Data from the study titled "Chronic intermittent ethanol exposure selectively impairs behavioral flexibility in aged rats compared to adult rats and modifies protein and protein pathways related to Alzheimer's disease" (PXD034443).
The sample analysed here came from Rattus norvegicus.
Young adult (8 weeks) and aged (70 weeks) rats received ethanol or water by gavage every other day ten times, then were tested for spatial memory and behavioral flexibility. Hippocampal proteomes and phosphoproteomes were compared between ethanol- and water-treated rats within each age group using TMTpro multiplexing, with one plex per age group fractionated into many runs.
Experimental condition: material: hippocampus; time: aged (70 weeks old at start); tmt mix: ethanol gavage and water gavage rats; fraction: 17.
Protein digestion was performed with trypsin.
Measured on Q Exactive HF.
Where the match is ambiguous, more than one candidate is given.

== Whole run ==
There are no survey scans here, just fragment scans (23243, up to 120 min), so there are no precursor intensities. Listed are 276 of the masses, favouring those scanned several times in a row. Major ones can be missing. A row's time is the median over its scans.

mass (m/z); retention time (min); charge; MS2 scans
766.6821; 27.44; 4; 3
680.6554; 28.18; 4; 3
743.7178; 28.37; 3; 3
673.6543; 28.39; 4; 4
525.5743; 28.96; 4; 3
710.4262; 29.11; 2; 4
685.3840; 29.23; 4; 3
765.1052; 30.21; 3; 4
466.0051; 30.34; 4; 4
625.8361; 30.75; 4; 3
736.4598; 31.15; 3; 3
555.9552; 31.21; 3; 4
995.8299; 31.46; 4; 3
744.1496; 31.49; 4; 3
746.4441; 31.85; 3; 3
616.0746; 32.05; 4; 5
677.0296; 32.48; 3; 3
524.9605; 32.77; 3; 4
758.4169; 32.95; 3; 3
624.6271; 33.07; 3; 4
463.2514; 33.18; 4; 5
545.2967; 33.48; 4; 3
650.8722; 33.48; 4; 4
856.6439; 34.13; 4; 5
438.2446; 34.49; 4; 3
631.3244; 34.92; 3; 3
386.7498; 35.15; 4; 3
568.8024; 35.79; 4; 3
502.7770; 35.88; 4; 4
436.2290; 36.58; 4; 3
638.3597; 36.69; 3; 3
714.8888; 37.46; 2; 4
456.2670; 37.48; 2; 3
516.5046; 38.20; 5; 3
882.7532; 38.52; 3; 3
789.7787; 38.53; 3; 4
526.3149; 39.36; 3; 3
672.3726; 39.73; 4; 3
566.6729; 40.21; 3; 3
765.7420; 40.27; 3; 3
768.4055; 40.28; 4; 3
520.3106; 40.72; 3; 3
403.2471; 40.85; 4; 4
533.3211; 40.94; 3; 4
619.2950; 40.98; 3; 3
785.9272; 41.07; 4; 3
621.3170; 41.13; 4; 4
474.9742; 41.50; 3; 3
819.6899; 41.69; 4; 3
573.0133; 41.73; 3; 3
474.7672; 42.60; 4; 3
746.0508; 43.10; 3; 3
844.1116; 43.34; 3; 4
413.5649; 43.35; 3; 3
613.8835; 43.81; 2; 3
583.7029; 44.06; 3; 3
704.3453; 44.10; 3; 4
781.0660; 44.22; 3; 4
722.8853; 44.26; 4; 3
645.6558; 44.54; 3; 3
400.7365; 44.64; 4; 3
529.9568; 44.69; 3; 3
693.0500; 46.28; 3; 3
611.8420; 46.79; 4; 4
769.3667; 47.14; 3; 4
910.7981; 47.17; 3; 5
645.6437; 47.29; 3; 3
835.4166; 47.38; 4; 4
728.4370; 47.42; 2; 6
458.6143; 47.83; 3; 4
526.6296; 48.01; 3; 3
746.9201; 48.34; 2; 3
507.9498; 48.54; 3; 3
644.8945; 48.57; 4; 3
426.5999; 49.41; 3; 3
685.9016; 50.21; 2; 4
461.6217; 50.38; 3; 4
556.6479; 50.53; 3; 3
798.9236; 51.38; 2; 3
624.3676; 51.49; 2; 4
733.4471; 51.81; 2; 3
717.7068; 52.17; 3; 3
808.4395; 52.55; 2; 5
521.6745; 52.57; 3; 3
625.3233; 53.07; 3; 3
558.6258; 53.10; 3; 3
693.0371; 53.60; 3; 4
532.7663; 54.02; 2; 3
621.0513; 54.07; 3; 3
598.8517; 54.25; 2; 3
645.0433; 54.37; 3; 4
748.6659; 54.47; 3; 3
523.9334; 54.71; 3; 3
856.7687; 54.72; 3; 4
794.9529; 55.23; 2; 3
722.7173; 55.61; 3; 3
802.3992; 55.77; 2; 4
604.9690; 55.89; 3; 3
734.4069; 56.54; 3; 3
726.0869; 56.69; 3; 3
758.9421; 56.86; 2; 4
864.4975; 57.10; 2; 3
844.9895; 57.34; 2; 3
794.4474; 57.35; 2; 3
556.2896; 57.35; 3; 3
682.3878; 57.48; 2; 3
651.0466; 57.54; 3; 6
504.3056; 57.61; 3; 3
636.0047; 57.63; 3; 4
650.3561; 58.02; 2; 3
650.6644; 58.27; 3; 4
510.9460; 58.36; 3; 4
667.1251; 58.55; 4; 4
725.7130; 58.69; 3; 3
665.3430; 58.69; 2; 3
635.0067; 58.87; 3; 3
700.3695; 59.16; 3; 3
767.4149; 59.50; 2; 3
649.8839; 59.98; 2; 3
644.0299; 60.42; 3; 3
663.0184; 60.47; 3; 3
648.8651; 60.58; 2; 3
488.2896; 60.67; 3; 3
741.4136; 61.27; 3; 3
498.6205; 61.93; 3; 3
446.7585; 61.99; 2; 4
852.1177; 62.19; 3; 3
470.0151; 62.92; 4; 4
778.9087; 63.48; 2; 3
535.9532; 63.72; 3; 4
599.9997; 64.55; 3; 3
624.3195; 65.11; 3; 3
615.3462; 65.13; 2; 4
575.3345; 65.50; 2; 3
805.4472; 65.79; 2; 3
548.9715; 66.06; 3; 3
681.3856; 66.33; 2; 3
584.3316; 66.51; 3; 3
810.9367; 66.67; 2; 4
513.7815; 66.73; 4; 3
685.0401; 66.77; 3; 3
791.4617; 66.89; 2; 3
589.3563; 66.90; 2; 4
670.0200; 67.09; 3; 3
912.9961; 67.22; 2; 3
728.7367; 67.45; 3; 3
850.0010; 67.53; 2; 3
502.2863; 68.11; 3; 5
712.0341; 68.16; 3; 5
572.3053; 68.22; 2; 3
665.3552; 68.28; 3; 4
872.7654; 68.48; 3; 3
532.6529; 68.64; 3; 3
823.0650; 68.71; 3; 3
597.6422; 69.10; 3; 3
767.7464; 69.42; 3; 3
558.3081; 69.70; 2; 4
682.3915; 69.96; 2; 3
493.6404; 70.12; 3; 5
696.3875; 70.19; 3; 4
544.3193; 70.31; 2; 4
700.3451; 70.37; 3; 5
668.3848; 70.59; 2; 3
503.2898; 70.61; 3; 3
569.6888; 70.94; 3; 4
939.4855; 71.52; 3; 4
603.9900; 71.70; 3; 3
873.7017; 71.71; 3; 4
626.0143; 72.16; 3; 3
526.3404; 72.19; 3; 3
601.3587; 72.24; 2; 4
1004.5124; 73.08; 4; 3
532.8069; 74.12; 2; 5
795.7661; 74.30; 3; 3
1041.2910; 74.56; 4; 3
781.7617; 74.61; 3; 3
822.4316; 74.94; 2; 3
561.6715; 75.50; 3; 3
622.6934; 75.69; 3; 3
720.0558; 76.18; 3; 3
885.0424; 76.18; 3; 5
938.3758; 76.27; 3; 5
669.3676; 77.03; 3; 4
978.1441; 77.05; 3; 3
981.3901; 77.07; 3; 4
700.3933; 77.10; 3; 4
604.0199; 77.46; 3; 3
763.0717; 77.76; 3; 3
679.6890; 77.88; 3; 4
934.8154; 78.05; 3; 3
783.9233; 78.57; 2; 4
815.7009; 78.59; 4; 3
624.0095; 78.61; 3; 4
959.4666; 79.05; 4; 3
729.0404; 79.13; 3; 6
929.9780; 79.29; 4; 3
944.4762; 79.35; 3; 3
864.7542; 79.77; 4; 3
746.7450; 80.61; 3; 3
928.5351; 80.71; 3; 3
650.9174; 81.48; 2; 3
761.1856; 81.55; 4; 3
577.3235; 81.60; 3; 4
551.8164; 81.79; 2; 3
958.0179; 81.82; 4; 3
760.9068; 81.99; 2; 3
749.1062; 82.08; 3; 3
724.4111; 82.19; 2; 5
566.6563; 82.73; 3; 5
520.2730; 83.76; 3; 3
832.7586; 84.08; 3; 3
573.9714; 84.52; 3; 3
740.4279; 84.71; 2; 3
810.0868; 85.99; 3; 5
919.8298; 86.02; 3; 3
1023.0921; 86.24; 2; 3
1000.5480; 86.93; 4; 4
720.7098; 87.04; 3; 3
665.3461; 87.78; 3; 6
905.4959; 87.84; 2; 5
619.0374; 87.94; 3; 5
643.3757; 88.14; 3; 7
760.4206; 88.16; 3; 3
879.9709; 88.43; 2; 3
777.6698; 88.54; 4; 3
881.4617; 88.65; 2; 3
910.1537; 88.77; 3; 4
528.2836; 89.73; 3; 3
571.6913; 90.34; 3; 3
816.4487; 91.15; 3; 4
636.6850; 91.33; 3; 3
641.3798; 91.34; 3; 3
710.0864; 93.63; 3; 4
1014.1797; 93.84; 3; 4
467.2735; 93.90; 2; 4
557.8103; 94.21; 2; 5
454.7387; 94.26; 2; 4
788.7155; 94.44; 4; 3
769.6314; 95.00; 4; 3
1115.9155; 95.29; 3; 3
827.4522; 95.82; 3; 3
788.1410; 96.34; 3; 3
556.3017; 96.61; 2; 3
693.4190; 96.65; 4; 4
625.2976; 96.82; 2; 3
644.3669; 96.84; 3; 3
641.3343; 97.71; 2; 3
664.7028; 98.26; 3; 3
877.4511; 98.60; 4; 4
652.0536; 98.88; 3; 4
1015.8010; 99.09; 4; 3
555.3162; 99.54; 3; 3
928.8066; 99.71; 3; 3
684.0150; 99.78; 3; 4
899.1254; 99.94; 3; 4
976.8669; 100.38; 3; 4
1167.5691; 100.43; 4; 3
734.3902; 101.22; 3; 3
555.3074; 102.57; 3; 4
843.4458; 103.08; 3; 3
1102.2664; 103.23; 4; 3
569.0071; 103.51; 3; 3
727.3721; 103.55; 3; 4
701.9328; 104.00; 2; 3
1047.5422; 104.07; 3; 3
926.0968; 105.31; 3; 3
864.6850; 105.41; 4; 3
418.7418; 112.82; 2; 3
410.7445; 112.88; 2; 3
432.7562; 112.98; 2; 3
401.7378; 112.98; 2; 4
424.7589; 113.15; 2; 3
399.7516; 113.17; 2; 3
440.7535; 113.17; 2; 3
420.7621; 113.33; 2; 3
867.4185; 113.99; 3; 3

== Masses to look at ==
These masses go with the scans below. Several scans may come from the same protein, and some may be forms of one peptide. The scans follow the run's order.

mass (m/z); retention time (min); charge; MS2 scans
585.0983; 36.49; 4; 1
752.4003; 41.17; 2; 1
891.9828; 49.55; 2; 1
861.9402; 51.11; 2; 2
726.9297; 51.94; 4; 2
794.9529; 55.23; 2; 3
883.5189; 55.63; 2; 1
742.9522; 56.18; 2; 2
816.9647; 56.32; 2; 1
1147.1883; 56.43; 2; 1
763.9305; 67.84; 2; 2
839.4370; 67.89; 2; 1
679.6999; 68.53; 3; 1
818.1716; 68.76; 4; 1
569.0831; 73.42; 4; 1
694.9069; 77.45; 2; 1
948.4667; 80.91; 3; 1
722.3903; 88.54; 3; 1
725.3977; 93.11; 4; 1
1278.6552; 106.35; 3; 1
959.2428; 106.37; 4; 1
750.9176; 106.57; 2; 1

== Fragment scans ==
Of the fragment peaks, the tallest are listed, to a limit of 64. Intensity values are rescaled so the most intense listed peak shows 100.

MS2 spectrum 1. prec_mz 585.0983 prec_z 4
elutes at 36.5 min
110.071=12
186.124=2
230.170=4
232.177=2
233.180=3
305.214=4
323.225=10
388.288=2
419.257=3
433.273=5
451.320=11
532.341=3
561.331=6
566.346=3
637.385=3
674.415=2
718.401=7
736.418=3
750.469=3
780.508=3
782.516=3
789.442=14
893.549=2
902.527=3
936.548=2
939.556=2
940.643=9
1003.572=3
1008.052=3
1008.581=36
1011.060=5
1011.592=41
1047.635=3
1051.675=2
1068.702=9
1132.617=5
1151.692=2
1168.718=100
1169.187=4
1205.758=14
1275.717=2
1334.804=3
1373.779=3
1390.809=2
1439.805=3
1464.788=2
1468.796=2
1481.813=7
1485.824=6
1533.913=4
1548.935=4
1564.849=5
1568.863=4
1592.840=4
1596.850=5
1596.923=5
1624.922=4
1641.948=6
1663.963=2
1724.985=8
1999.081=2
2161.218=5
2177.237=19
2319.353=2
Peak identities: 110.071: imm H | 305.214: whole tag | 433.273: b1 | 451.320: y1 | 561.331: b2 | 674.415: b3 | 789.442: b4 | 902.527: b5 | 940.643: y3 | 1003.572: b6 | 1051.675: y4-NH3 | 1068.702: y4 | 1132.617: b7 | 1169.187: prec++ | 1205.758: y5 | 1334.804: y6 | 1548.935: y8 | 1663.963: y9
Peptide call: (+304.21)-QQLDLTEHQGK(+304.21)K(+304.21), probability 99%

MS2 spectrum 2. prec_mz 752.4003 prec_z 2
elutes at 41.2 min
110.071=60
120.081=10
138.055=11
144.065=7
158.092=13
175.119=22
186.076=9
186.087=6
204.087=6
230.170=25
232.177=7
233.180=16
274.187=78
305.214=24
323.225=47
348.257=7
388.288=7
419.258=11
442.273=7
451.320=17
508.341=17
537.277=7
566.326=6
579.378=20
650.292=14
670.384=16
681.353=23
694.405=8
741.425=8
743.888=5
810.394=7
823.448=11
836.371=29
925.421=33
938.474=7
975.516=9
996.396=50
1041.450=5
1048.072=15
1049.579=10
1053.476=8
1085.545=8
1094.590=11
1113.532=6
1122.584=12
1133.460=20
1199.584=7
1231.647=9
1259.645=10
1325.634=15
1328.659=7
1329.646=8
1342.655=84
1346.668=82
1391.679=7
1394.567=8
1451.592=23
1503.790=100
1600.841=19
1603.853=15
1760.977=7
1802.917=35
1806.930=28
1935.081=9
Peak identities: 120.081: imm F | 305.214: whole tag | 419.258: b1 | 451.320: y1 | 508.341: y2 | 566.326: b2 | 579.378: y3 | 681.353: b3 | 694.405: y4 | 743.888: prec-NH3++ | 810.394: b4 | 823.448: y5 | 925.421: b5 | 938.474: y6 | 1053.476: b7 | 1085.545: y7 | 1503.790: prec
Peptide call: (+304.21)-NFDEDAGK(+304.21), probability 99%

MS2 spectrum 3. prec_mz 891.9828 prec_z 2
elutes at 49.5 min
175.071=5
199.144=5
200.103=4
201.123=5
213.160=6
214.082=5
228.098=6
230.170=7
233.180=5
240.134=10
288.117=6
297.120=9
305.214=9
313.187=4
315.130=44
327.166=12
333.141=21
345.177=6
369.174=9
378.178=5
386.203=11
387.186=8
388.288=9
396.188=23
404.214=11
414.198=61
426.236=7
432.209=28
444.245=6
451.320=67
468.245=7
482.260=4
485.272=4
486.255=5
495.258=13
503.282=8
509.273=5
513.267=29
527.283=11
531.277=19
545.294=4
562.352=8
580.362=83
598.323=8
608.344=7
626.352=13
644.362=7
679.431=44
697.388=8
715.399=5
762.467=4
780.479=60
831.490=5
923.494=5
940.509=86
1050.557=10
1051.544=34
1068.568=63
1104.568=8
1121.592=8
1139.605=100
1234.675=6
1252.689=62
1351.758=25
Peak identities: 175.071: b2 | 199.144: internal VV | 200.103: internal AQ | 201.123: internal TV | 213.160: internal VL | 214.082: b3-H2O | 305.214: whole tag | 313.187: internal LAQ | 315.130: b4-H2O | 333.141: b4 | 345.177: internal SGTV | 404.214: a5 | 414.198: b5-H2O | 432.209: b5 | 451.320: y1 | 503.282: a6 | 513.267: b6-H2O | 531.277: b6 | 562.352: y2-H2O | 580.362: y2 | 626.352: b7-H2O | 644.362: b7 | 679.431: y3 | 697.388: b8-H2O | 715.399: b8 | 762.467: y4-H2O | 780.479: y4 | 940.509: y5 | 1050.557: y6-H2O | 1051.544: y6-NH3 | 1068.568: y6 | 1121.592: y7-H2O | 1139.605: y7 | 1234.675: y8-H2O | 1252.689: y8 | 1351.758: y9
Peptide call: SSGTVVLAQC(+57.02)TVEK(+304.21), probability 99%

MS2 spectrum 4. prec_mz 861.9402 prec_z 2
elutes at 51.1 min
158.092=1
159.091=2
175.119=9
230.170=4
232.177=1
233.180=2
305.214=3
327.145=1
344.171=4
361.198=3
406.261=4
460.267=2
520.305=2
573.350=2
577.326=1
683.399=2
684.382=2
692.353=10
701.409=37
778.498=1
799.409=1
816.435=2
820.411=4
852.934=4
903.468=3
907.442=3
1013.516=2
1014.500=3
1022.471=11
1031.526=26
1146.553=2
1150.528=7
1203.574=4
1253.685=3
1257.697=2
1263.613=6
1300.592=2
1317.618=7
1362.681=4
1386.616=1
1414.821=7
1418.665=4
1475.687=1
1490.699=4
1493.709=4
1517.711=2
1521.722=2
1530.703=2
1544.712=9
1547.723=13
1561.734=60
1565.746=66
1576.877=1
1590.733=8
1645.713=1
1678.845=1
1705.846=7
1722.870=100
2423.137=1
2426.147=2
Peak identities: 158.092: y1-NH3 | 159.091: imm W | 175.119: y1 | 305.214: whole tag | 344.171: y2-NH3 | 361.198: y2 | 406.261: b1 | 460.267: y3 | 520.305: b2 | 573.350: y4 | 577.326: b3 | 684.382: y5-NH3 | 692.353: b4 | 701.409: y5 | 799.409: y6-NH3 | 816.435: y6 | 820.411: b5 | 852.934: prec-H2O++ | 903.468: y7 | 907.442: b6 | 1013.516: y8-H2O | 1014.500: y8-NH3 | 1022.471: b7 | 1031.526: y8 | 1146.553: y9 | 1150.528: b8 | 1203.574: y10 | 1263.613: b9 | 1300.592: y11-NH3 | 1317.618: y11 | 1362.681: b10 | 1722.870: prec
Peptide call: (+304.21)-TNGDQSDQLVWR, probability 99%

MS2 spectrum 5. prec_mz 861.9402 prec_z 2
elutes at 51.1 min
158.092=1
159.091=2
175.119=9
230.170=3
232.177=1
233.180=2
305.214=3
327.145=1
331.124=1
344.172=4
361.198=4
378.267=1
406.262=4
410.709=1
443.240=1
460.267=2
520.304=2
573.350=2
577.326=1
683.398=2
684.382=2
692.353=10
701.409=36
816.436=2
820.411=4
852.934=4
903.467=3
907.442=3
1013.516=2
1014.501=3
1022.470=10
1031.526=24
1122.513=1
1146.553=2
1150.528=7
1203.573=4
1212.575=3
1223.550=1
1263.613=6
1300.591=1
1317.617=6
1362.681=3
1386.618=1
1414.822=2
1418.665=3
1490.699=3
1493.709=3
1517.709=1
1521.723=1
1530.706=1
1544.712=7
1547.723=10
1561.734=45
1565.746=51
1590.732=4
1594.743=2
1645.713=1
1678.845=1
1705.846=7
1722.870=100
Same precursor as scan 4 and at about the same time. The peaks in common include that scan's y4, y5, y6, y7, y8, y9, y10 and y11.
Peak identities: 158.092: y1-NH3 | 159.091: imm W | 175.119: y1 | 305.214: whole tag | 331.124: internal DQS | 344.172: y2-NH3 | 361.198: y2 | 378.267: a1 | 406.262: b1 | 443.240: y3-NH3 | 460.267: y3 | 520.304: b2 | 573.350: y4 | 577.326: b3 | 684.382: y5-NH3 | 692.353: b4 | 701.409: y5 | 816.436: y6 | 820.411: b5 | 852.934: prec-H2O++ | 903.467: y7 | 907.442: b6 | 1013.516: y8-H2O | 1014.501: y8-NH3 | 1022.470: b7 | 1031.526: y8 | 1146.553: y9 | 1150.528: b8 | 1203.573: y10 | 1263.613: b9 | 1300.591: y11-NH3 | 1317.617: y11 | 1362.681: b10 | 1722.870: prec
Peptide call: (+304.21)-TNGDQSDQLVWR, probability 99%

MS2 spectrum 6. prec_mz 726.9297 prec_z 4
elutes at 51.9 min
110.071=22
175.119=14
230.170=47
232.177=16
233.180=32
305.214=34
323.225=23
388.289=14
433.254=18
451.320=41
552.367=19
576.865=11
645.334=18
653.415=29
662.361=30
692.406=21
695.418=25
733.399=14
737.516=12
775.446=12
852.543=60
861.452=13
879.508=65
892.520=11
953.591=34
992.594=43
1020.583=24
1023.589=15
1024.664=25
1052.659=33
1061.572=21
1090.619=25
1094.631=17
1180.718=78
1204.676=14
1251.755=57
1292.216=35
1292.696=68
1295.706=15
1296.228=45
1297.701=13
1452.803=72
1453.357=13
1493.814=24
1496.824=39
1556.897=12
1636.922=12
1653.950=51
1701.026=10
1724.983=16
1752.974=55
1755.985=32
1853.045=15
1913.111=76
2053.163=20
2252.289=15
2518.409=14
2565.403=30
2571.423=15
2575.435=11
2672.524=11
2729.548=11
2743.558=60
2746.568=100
Peak identities: 305.214: whole tag | 451.320: y1 | 552.367: y2 | 653.415: y3 | 662.361: internal PPVRPD | 737.516: b1 | 852.543: b2 | 879.508: y5 | 953.591: b3 | 992.594: y6 | 1024.664: a4 | 1052.659: b4 | 1180.718: b5 | 1204.676: y8 | 1251.755: b6 | 1556.897: y11 | 1636.922: y12-NH3 | 1653.950: y12 | 1701.026: b10 | 1724.983: y13 | 1853.045: y14 | 1913.111: b12 | 2053.163: y16 | 2252.289: b15
Peptide call: (+304.21)-K(+304.21)DTVQAPPVRPDLPETTK(+304.21), probability 99%

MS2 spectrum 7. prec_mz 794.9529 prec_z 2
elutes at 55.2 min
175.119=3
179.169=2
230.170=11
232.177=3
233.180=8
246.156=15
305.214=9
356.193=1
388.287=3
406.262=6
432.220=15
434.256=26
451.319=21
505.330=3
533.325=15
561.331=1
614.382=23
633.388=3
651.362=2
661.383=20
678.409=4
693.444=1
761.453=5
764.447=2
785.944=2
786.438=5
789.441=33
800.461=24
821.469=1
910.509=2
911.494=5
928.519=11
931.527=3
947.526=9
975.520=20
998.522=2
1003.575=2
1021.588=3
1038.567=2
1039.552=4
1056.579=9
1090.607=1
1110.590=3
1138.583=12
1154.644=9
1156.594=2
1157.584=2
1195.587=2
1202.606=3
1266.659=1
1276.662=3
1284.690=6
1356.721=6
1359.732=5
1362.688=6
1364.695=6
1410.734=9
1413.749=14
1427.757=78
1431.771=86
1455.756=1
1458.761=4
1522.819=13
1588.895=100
Peak identities: 305.214: whole tag | 356.193: internal VQQ | 406.262: a1 | 434.256: b1 | 451.319: y1 | 505.330: a2 | 533.325: b2 | 614.382: y2 | 633.388: a3 | 661.383: b3 | 785.944: prec-H2O++ | 786.438: prec-NH3++ | 789.441: b4 | 800.461: y3 | 910.509: y4-H2O | 911.494: y4-NH3 | 928.519: y4 | 947.526: a5 | 975.520: b5 | 1039.552: y5-NH3 | 1056.579: y5 | 1110.590: a6 | 1138.583: b6 | 1588.895: prec
Peptide call: (+304.21)-EVQQWYK(+304.21), probability 99%

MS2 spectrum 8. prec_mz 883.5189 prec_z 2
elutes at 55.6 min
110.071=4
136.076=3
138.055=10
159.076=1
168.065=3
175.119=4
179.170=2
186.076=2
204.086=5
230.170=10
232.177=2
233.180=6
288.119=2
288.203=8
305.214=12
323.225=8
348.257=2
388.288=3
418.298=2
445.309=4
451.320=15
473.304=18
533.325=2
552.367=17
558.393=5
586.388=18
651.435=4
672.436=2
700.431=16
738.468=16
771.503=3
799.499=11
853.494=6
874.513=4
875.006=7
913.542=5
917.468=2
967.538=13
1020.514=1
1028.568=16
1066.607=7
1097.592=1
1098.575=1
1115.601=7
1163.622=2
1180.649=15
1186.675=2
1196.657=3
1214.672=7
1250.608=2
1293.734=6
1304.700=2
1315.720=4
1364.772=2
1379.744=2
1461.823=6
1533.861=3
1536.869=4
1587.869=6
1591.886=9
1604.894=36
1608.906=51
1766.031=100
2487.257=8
Peak identities: 305.214: whole tag | 445.309: a2 | 451.320: y1 | 473.304: b2 | 552.367: y2 | 558.393: a3 | 586.388: b3 | 651.435: y3 | 672.436: a4 | 700.431: b4 | 738.468: y4 | 771.503: a5 | 799.499: b5 | 853.494: y5 | 874.513: prec-H2O++ | 875.006: prec-NH3++ | 913.542: b6 | 967.538: y6 | 1028.568: b7 | 1066.607: y7 | 1097.592: b8-H2O | 1098.575: b8-NH3 | 1115.601: b8 | 1163.622: y8-NH3 | 1180.649: y8 | 1186.675: a9 | 1196.657: b9-H2O | 1214.672: b9 | 1293.734: y9 | 1315.720: b10 | 1364.772: y10 | 1766.031: prec
Peptide call: (+304.21)-PAINVNDSVTK(+304.21), probability 99%

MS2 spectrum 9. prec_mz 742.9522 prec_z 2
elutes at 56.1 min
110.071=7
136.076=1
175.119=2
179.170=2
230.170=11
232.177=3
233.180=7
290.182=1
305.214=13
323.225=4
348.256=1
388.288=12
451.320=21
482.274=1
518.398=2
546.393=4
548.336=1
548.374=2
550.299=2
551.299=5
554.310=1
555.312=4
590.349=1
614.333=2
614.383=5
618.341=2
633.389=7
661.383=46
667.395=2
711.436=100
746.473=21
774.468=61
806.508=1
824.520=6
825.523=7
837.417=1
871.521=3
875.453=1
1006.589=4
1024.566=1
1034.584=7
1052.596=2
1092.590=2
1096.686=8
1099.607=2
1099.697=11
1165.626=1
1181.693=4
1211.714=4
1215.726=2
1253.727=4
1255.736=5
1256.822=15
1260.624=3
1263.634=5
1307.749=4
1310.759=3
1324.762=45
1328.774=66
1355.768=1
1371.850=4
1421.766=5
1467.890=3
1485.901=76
Peak identities: 136.076: imm Y | 305.214: whole tag | 451.320: y1 | 518.398: internal K(+304.21)L-CO | 546.393: internal K(+304.21)L | 548.336: internal DK(+304.21) | 614.383: y2 | 633.389: a3 | 661.383: b3 | 711.436: y3 | 746.473: a4 | 774.468: b4 | 806.508: y4-H2O | 824.520: y4 | 871.521: b5 | 1006.589: a6 | 1034.584: b6 | 1256.822: y5 | 1371.850: y6
Peptide call: (+42.01)-ADK(+304.21)LPYK(+304.21), probability 99%

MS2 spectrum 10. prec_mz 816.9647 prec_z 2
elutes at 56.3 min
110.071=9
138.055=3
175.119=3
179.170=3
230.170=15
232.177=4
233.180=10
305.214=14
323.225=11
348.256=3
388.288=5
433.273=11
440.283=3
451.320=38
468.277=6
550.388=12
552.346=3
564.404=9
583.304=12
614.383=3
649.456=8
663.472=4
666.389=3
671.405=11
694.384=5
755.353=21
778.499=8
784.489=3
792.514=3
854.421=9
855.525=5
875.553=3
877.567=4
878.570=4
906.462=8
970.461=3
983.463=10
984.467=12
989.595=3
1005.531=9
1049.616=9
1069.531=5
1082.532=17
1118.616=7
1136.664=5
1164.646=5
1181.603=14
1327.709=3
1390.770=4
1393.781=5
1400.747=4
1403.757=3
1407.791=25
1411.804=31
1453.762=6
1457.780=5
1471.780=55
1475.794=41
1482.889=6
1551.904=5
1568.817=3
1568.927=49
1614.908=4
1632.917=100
Peak identities: 305.214: whole tag | 433.273: b1 | 451.320: y1 | 552.346: a2 | 564.404: y2 | 663.472: y3 | 666.389: a3 | 694.384: b3 | 792.514: y4 | 875.553: y5-CH4SO | 906.462: b5-CH4SO | 970.461: b5 | 989.595: y6-CH4SO | 1005.531: b6-CH4SO | 1069.531: b6 | 1118.616: b7-CH4SO | 1136.664: y7-CH4SO | 1632.917: prec
Peptide call: (+304.21)-QFNM(+15.99)EVLK(+304.21), probability 90%

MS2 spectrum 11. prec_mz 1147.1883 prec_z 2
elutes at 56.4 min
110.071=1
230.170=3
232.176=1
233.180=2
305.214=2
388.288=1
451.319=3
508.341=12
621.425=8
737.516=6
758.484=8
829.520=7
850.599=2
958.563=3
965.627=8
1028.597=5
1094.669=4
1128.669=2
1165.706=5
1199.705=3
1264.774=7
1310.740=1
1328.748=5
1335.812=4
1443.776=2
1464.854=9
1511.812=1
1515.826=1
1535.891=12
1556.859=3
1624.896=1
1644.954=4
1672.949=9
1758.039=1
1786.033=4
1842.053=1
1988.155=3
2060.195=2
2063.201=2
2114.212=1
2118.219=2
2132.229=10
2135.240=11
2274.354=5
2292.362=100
Peak identities: 110.071: imm H | 305.214: whole tag | 451.319: y1 | 508.341: y2 | 621.425: y3 | 737.516: b1 | 758.484: y4 | 829.520: y5 | 850.599: b2 | 958.563: y6 | 965.627: b3 | 1094.669: b4 | 1128.669: y8 | 1165.706: b5 | 1199.705: y9 | 1264.774: b6 | 1310.740: y10-H2O | 1328.748: y10 | 1335.812: b7 | 1443.776: y11 | 1464.854: b8 | 1535.891: b9 | 1556.859: y12 | 1644.954: a10 | 1672.949: b10 | 1758.039: a11 | 1786.033: b11
Peptide call: (+304.21)-K(+304.21)LDEAVAEAHLGK(+304.21), probability 99%

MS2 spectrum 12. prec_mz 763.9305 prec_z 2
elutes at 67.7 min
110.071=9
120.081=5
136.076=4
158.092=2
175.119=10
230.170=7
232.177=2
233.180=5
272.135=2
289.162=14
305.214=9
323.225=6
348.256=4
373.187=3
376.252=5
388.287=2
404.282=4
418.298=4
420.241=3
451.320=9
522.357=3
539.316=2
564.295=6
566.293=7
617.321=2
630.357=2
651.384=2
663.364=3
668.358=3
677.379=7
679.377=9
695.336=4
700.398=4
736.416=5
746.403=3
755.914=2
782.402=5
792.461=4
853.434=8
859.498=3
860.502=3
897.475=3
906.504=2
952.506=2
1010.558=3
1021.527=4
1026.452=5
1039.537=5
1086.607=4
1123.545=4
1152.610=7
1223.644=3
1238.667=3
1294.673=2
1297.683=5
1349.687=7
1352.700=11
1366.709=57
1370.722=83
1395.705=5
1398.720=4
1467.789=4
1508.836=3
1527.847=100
Peak identities: 136.076: imm Y | 158.092: y1-NH3 | 175.119: y1 | 305.214: whole tag | 348.256: a1 | 376.252: b1 | 539.316: b2 | 668.358: b3 | 782.402: b4 | 853.434: b5 | 859.498: y8 | 952.506: b6 | 1021.527: b7-H2O | 1039.537: b7 | 1152.610: b8
Peptide call: (+304.21)-AYENAVSILSR, probability 90%

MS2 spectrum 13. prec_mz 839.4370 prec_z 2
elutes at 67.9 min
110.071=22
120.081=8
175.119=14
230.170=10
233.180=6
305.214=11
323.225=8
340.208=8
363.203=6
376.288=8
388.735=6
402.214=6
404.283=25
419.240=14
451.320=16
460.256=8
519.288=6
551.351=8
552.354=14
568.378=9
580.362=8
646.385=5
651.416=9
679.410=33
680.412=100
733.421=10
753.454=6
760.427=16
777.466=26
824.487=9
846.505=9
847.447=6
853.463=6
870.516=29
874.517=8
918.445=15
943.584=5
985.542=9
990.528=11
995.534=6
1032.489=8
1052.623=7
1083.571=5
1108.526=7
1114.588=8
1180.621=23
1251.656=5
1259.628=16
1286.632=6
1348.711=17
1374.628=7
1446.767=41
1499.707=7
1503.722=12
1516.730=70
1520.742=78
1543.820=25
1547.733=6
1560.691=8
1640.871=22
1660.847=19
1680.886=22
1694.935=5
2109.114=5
Peak identities: 120.081: imm F | 175.119: y1 | 305.214: whole tag | 402.214: y3-NH3 | 419.240: y3 | 646.385: b3 | 760.427: b4 | 918.445: y7 | 1032.489: y8 | 1259.628: b8
Peptide call: (+304.21)-NNLNPSWEPFR, probability 90%

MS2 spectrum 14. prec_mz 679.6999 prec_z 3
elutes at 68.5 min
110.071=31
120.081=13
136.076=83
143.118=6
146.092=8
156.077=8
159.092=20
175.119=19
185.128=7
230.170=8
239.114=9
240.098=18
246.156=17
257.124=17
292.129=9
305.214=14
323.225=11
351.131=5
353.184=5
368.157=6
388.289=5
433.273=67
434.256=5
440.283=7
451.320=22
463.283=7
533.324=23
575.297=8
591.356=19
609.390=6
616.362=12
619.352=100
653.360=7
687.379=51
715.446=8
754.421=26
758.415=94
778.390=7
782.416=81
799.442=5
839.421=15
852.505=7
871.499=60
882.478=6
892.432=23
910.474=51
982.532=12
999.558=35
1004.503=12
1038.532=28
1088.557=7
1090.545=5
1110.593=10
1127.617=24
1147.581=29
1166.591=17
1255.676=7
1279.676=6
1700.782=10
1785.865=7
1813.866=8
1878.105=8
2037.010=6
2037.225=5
Peak identities: 136.076: imm Y | 159.092: imm W | 175.119: y1 | 185.128: internal LA | 246.156: y2 | 257.124: internal QQ | 292.129: internal YQ | 305.214: whole tag | 433.273: b1 | 591.356: a2 | 619.352: b2 | 687.379: y6 | 754.421: a3 | 758.415: y7 | 782.416: b3 | 871.499: y8 | 882.478: a4 | 910.474: b4 | 982.532: y9-NH3 | 999.558: y9 | 1038.532: b5 | 1110.593: y10-NH3 | 1127.617: y10 | 1166.591: b6 | 1255.676: y11 | 1279.676: b7
Peptide call: (+304.21)-QWYQQQLALAQEAR, probability 99%

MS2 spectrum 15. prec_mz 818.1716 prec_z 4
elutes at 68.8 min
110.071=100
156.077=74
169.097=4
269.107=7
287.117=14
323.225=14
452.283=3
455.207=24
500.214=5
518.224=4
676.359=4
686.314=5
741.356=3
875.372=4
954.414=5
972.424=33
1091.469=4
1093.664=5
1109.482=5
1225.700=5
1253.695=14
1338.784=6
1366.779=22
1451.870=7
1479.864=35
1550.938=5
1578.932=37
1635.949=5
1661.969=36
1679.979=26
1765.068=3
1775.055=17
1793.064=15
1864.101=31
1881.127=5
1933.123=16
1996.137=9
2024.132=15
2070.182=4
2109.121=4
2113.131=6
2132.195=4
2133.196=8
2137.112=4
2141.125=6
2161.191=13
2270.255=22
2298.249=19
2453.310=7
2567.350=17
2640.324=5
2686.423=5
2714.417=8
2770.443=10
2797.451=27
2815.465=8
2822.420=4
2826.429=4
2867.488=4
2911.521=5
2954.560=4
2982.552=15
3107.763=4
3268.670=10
Peak identities: none
Peptide call: no peptide assigned

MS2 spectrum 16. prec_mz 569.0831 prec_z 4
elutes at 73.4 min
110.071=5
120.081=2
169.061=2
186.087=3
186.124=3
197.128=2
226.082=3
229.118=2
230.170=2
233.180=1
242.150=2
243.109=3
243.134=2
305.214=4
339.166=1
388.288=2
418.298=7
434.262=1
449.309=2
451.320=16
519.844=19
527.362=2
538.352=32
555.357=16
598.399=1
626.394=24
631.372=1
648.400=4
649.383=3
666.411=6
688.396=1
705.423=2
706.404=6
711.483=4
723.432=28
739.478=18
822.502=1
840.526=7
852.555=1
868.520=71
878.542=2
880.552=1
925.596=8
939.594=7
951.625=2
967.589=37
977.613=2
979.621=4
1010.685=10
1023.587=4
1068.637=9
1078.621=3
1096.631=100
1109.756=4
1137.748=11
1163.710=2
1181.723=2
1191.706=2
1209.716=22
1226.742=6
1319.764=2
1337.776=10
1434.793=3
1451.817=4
Peak identities: 110.071: imm H | 186.087: internal GQ | 229.118: internal EV | 242.150: internal LQ | 243.109: internal QN | 243.134: internal LE | 305.214: whole tag | 418.298: b1 | 451.320: y1 | 527.362: a2 | 538.352: y2 | 555.357: b2 | 598.399: a3 | 626.394: b3 | 648.400: y3-H2O | 649.383: y3-NH3 | 666.411: y3 | 705.423: y4-H2O | 706.404: y4-NH3 | 711.483: a4 | 723.432: y4 | 739.478: b4 | 822.502: y5 | 840.526: a5 | 868.520: b5 | 939.594: a6 | 967.589: b6 | 1068.637: a7 | 1078.621: b7-H2O | 1096.631: b7 | 1181.723: a8 | 1191.706: b8-H2O | 1209.716: b8 | 1319.764: b9-H2O | 1337.776: b9 | 1434.793: b10-NH3 | 1451.817: b10
Peptide call: (+304.21)-IHALEVELQNVGQSK(+304.21), probability 99%

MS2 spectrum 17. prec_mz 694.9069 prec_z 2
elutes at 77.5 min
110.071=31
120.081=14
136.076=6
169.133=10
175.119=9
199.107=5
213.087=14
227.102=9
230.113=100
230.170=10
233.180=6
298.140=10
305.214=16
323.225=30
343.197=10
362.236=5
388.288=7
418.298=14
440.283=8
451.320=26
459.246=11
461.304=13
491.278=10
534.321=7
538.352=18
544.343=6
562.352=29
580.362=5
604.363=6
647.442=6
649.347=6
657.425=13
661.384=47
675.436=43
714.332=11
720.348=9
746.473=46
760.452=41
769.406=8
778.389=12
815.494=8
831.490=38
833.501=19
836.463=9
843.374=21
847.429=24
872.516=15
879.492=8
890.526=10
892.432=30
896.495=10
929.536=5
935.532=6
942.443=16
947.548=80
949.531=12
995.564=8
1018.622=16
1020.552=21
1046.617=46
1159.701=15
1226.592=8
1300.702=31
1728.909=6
Peak identities: 213.087: y2-NH3 | 230.113: y2 | 305.214: whole tag | 343.197: y3 | 362.236: b1 | 461.304: b2 | 544.343: b3-H2O | 562.352: b3 | 647.442: a4 | 657.425: b4-H2O | 675.436: b4 | 746.473: b5 | 815.494: b6-H2O | 833.501: b6 | 872.516: b7-H2O | 890.526: b7 | 929.536: b8-H2O | 947.548: b8 | 1018.622: a9 | 1046.617: b9 | 1159.701: b10
Peptide call: (+304.21)-GVTIASGGVLPN, probability 99%

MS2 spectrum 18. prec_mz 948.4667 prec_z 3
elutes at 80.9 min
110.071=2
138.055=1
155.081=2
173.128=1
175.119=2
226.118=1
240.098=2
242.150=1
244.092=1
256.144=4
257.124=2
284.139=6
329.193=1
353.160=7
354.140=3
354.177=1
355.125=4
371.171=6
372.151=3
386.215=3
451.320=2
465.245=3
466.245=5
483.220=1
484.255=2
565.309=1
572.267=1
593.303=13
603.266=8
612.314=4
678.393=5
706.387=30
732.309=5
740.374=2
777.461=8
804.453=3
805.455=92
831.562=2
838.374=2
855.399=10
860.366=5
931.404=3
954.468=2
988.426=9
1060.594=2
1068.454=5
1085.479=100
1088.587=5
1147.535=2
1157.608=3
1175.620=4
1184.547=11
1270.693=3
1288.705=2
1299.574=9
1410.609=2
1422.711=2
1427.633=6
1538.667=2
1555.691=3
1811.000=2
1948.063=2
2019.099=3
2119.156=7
Peak identities: 155.081: internal PG | 175.119: y1 | 226.118: internal PGA | 242.150: internal QL | 244.092: internal QD | 256.144: internal PW-CO | 257.124: internal QQ | 284.139: internal PW | 329.193: y3 | 353.160: internal PWS-H2O | 354.177: internal PGAQ | 371.171: internal PWS | 372.151: internal QQD | 386.215: y4 | 465.245: b1 | 483.220: internal PGAQE | 484.255: internal PWSI | 565.309: a2 | 593.303: b2 | 603.266: y6 | 612.314: internal PWSIQ | 678.393: a3 | 706.387: b3 | 732.309: y7 | 740.374: internal PWSIQQ | 777.461: a4 | 805.455: b4 | 860.366: y8 | 931.404: y9 | 988.426: y10 | 1060.594: a6 | 1068.454: y11-NH3 | 1085.479: y11 | 1088.587: b6 | 1157.608: b7-H2O | 1175.620: b7 | 1184.547: y12 | 1270.693: b8-H2O | 1288.705: b8 | 1299.574: y13 | 1410.609: y14-NH3 | 1427.633: y14 | 1538.667: y15-NH3 | 1555.691: y15
Peptide call: (+304.21)-C(+57.02)QLVPWSIQQDVPGAQEGC(+57.02)GPGR, probability 99%

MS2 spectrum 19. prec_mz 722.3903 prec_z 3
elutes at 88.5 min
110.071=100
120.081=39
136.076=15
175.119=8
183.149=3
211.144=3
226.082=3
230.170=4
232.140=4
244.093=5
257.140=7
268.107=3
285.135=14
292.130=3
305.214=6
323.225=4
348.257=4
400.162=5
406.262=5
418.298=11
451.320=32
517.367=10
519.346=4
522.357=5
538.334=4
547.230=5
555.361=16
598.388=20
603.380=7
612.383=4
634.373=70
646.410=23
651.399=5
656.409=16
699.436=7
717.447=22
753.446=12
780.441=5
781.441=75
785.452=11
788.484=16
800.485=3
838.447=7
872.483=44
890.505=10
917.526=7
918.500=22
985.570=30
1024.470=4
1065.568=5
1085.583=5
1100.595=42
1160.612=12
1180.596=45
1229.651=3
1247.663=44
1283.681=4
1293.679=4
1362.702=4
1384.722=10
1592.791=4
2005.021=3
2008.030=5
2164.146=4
Peak identities: 110.071: imm H | 120.081: imm F | 175.119: y1 | 183.149: internal PI-CO | 211.144: internal PI | 232.140: y2 | 257.140: internal FH-CO | 285.135: internal FH | 305.214: whole tag | 400.162: internal DFH | 406.262: b1 | 519.346: b2 | 538.334: y5-NH3 | 547.230: internal DFHF | 555.361: y5 | 634.373: b3 | 656.409: y6 | 753.446: a4 | 781.441: b4 | 785.452: y7 | 872.483: y8 | 890.505: a5 | 918.500: b5 | 985.570: y9 | 1065.568: b6 | 1100.595: y10 | 1180.596: b7 | 1229.651: y11-H2O | 1247.663: y11 | 1293.679: b8 | 1362.702: b9-H2O | 1384.722: y12 | 1592.791: b11-H2O
Peptide call: (+304.21)-TLDFHFDISETPIIGR, probability 99%

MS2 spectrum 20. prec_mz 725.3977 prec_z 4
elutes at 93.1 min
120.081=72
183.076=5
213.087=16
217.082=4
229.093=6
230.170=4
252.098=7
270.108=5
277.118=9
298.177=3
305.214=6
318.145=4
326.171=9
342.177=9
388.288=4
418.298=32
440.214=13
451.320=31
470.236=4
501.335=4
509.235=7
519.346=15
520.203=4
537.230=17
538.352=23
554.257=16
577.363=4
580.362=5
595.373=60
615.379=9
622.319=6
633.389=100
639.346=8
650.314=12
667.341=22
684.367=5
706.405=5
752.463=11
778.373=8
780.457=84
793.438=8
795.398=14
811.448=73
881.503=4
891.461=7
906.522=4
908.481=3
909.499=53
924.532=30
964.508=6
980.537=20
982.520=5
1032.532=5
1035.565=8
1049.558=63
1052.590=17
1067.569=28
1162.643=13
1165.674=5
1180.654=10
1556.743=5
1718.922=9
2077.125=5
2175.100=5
Peak identities: 120.081: imm F | 213.087: internal PD | 217.082: internal SE | 229.093: internal NN | 277.118: internal FE | 298.177: internal SLP | 305.214: whole tag | 326.171: internal LPD | 342.177: internal INN | 418.298: b1 | 440.214: internal PDIN | 451.320: y1 | 470.236: internal NNLQ | 501.335: b2-H2O | 519.346: b2 | 538.352: y2 | 554.257: internal PDINN | 577.363: y3-H2O | 595.373: y3 | 615.379: b3-H2O | 633.389: b3 | 667.341: internal PDINNL | 706.405: y4-H2O | 752.463: a4 | 780.457: b4 | 793.438: y5-H2O | 811.448: y5 | 881.503: a5 | 906.522: y6-H2O | 909.499: b5 | 924.532: y6 | 980.537: b6 | 1035.565: y7-NH3 | 1049.558: b7-H2O | 1052.590: y7 | 1067.569: b7 | 1162.643: b8-H2O | 1165.674: y8 | 1180.654: b8 | 1718.922: y13
Peptide call: (+304.21)-ITNFEASLPDINNLQISEGSK(+304.21), probability 99%

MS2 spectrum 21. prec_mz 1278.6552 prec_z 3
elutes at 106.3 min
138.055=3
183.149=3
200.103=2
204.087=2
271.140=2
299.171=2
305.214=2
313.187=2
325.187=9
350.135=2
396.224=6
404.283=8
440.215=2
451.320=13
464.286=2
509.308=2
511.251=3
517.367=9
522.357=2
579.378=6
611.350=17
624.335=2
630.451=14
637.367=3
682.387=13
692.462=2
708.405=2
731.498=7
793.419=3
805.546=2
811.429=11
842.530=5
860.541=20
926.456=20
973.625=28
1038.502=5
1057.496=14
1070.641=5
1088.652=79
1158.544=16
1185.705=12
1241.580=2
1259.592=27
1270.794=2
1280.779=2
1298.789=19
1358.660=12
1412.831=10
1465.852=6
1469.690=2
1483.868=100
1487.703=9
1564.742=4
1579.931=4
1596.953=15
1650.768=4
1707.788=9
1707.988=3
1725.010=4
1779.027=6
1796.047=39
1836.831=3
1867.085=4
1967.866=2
Peak identities: 200.103: internal QA | 271.140: internal QAA | 299.171: internal INA | 305.214: whole tag | 313.187: internal ALQ | 325.187: internal PIN | 350.135: internal EGY | 396.224: internal PINA | 404.283: b1 | 440.215: internal DPIN | 451.320: y1 | 509.308: internal PINAL | 517.367: b2 | 611.350: y2 | 630.451: b3 | 637.367: internal PINALQ | 682.387: y3 | 731.498: b4 | 793.419: y4-H2O | 811.429: y4 | 842.530: b5-H2O | 860.541: b5 | 926.456: y5 | 973.625: b6 | 1057.496: y6 | 1070.641: b7-H2O | 1088.652: b7 | 1158.544: y7 | 1185.705: b8 | 1241.580: y8-H2O | 1259.592: y8 | 1270.794: a9 | 1280.779: b9-H2O | 1298.789: b9 | 1358.660: y9 | 1412.831: b10 | 1465.852: b11-H2O | 1469.690: y10-H2O | 1483.868: b11 | 1487.703: y10 | 1579.931: b12-NH3 | 1596.953: b12 | 1650.768: y11 | 1707.788: y12 | 1707.988: b13-NH3 | 1725.010: b13 | 1779.027: b14-NH3 | 1796.047: b14 | 1836.831: y13 | 1867.085: b15 | 1967.866: y14
Peptide call: (+304.21)-VIITEIDPINALQAAMEGYEVTTMDEAC(+57.02)K(+304.21), probability 99%

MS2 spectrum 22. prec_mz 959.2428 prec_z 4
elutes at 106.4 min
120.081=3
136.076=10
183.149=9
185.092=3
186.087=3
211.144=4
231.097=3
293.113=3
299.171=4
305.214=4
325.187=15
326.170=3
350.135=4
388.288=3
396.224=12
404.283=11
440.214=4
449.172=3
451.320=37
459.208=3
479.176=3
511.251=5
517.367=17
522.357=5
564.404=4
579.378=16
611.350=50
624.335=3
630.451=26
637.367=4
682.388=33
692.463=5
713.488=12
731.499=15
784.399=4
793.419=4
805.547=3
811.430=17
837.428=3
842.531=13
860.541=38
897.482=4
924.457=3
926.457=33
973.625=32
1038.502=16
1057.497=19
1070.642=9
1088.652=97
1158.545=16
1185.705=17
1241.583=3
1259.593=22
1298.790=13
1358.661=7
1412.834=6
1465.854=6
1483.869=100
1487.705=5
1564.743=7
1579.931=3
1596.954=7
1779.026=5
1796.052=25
Same neutral mass as scan 21, in a different charge state and at about the same time. Shared peaks include that scan's y3, y4, y5, y6, y7, y8, y9 and y10.
Peak identities: 136.076: imm Y | 183.149: internal PI-CO | 186.087: internal NA | 211.144: internal PI | 231.097: internal TE | 293.113: internal YE | 299.171: internal INA | 305.214: whole tag | 325.187: internal PIN | 326.170: internal IDP | 350.135: internal EGY | 396.224: internal PINA | 404.283: b1 | 440.214: internal DPIN | 449.172: internal TTMD | 451.320: y1 | 459.208: internal TEID | 479.176: internal EGYE | 517.367: b2 | 611.350: y2 | 630.451: b3 | 637.367: internal PINALQ | 682.388: y3 | 713.488: b4-H2O | 731.499: b4 | 793.419: y4-H2O | 811.430: y4 | 842.531: b5-H2O | 860.541: b5 | 926.457: y5 | 973.625: b6 | 1057.497: y6 | 1070.642: b7-H2O | 1088.652: b7 | 1158.545: y7 | 1185.705: b8 | 1241.583: y8-H2O | 1259.593: y8 | 1298.790: b9 | 1358.661: y9 | 1412.834: b10 | 1465.854: b11-H2O | 1483.869: b11 | 1487.705: y10 | 1579.931: b12-NH3 | 1596.954: b12 | 1779.026: b14-NH3 | 1796.052: b14
Peptide call: (+304.21)-VIITEIDPINALQAAMEGYEVTTMDEAC(+57.02)K(+304.21), probability 99%

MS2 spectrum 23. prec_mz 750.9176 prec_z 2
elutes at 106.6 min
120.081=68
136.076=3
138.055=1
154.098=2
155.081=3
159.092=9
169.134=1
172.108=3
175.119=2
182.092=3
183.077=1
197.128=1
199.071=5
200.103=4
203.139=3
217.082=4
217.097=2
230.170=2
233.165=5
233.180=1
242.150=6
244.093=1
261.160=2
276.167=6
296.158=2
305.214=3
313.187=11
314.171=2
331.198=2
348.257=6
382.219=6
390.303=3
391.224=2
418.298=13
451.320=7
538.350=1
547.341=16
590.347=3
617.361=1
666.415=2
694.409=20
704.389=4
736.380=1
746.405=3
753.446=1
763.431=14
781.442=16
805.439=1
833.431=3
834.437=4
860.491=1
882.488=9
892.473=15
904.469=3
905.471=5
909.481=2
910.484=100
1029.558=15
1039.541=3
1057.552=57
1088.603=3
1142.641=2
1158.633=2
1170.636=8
Peak identities: 120.081: imm F | 172.108: internal QA-CO | 199.071: internal SE-H2O | 200.103: internal QA | 203.139: y2 | 217.082: internal SE | 233.165: internal FI-CO | 242.150: internal IQ | 261.160: internal FI | 305.214: whole tag | 313.187: y3-H2O | 314.171: y3-NH3 | 331.198: y3 | 390.303: a1 | 418.298: b1 | 547.341: b2 | 666.415: a3 | 694.409: b3 | 753.446: a4 | 763.431: b4-H2O | 781.442: b4 | 882.488: a5 | 892.473: b5-H2O | 910.484: b5 | 1029.558: a6 | 1039.541: b6-H2O | 1057.552: b6 | 1142.641: a7 | 1170.636: b7
Peptide call: (+304.21)-IEFSEFIQAL, probability 99%

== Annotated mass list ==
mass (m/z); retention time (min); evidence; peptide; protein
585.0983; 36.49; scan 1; (+304.21)-QQLDLTEHQGK(+304.21)K(+304.21); Golga3
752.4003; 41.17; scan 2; (+304.21)-NFDEDAGK(+304.21); Fmn2
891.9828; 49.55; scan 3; SSGTVVLAQC(+57.02)TVEK(+304.21); Cpne6
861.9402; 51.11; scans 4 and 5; (+304.21)-TNGDQSDQLVWR; Cpne6
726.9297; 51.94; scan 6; (+304.21)-K(+304.21)DTVQAPPVRPDLPETTK(+304.21); Fmn2
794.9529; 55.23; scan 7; (+304.21)-EVQQWYK(+304.21); Ncs1
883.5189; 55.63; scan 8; (+304.21)-PAINVNDSVTK(+304.21); Ahcy
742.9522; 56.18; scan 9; (+42.01)-ADK(+304.21)LPYK(+304.21); Ahcy
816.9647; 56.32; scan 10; (+304.21)-QFNM(+15.99)EVLK(+304.21); Fry
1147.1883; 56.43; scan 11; (+304.21)-K(+304.21)LDEAVAEAHLGK(+304.21); Ahcy
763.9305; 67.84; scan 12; (+304.21)-AYENAVSILSR; Golga3
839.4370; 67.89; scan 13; (+304.21)-NNLNPSWEPFR; Cpne6
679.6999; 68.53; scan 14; (+304.21)-QWYQQQLALAQEAR; Golga3
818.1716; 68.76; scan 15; not assigned; -
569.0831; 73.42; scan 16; (+304.21)-IHALEVELQNVGQSK(+304.21); Golga3
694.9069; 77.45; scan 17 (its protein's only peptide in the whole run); (+304.21)-GVTIASGGVLPN; Macroh2a1 (rests on one peptide)
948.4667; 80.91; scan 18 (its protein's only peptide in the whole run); (+304.21)-C(+57.02)QLVPWSIQQDVPGAQEGC(+57.02)GPGR; Thsd7a (rests on one peptide)
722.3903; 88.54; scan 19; (+304.21)-TLDFHFDISETPIIGR; Fry
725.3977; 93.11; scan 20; (+304.21)-ITNFEASLPDINNLQISEGSK(+304.21); Fry
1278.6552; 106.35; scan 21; (+304.21)-VIITEIDPINALQAAMEGYEVTTMDEAC(+57.02)K(+304.21); Ahcy
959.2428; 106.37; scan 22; (+304.21)-VIITEIDPINALQAAMEGYEVTTMDEAC(+57.02)K(+304.21); Ahcy
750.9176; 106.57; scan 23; (+304.21)-IEFSEFIQAL; Ncs1

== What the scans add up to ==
- Scans 1, 12, 14 and 16: 4 peptides of Golgin A3 (Golga3, D3ZLD5). These scans cover residues 572-585, 994-1004, 1040-1054 and 1301-1312 of its 1487 residues.
- Scans 2 and 6: 2 peptides of Formin 2 (Fmn2, A0A8I6AUE2). These scans cover residues 251-268 and 1415-1422 of its 1592 residues.
- Scans 3, 4, 5 and 13: 3 peptides of Copine-6 (Cpne6, A6KH05). These scans cover residues 181-192, 198-208 and 278-291 of its 557 residues.
- Scans 7 and 23: 2 peptides of Neuronal calcium sensor 1 (Ncs1, P62168). These scans cover residues 26-32 and 80-89 of its 190 residues.
- Scans 8, 9, 11, 21 and 22: 4 peptides of Adenosylhomocysteinase (Ahcy, P10760). These scans cover residues 2-8, 176-186, 239-267 and 389-401 of its 432 residues.
- Scans 10, 19 and 20: 3 peptides of FRY microtubule binding protein (Fry, A0A096MKB4). These scans cover residues 2306-2313, 2371-2386 and 2616-2636 of its 3056 residues.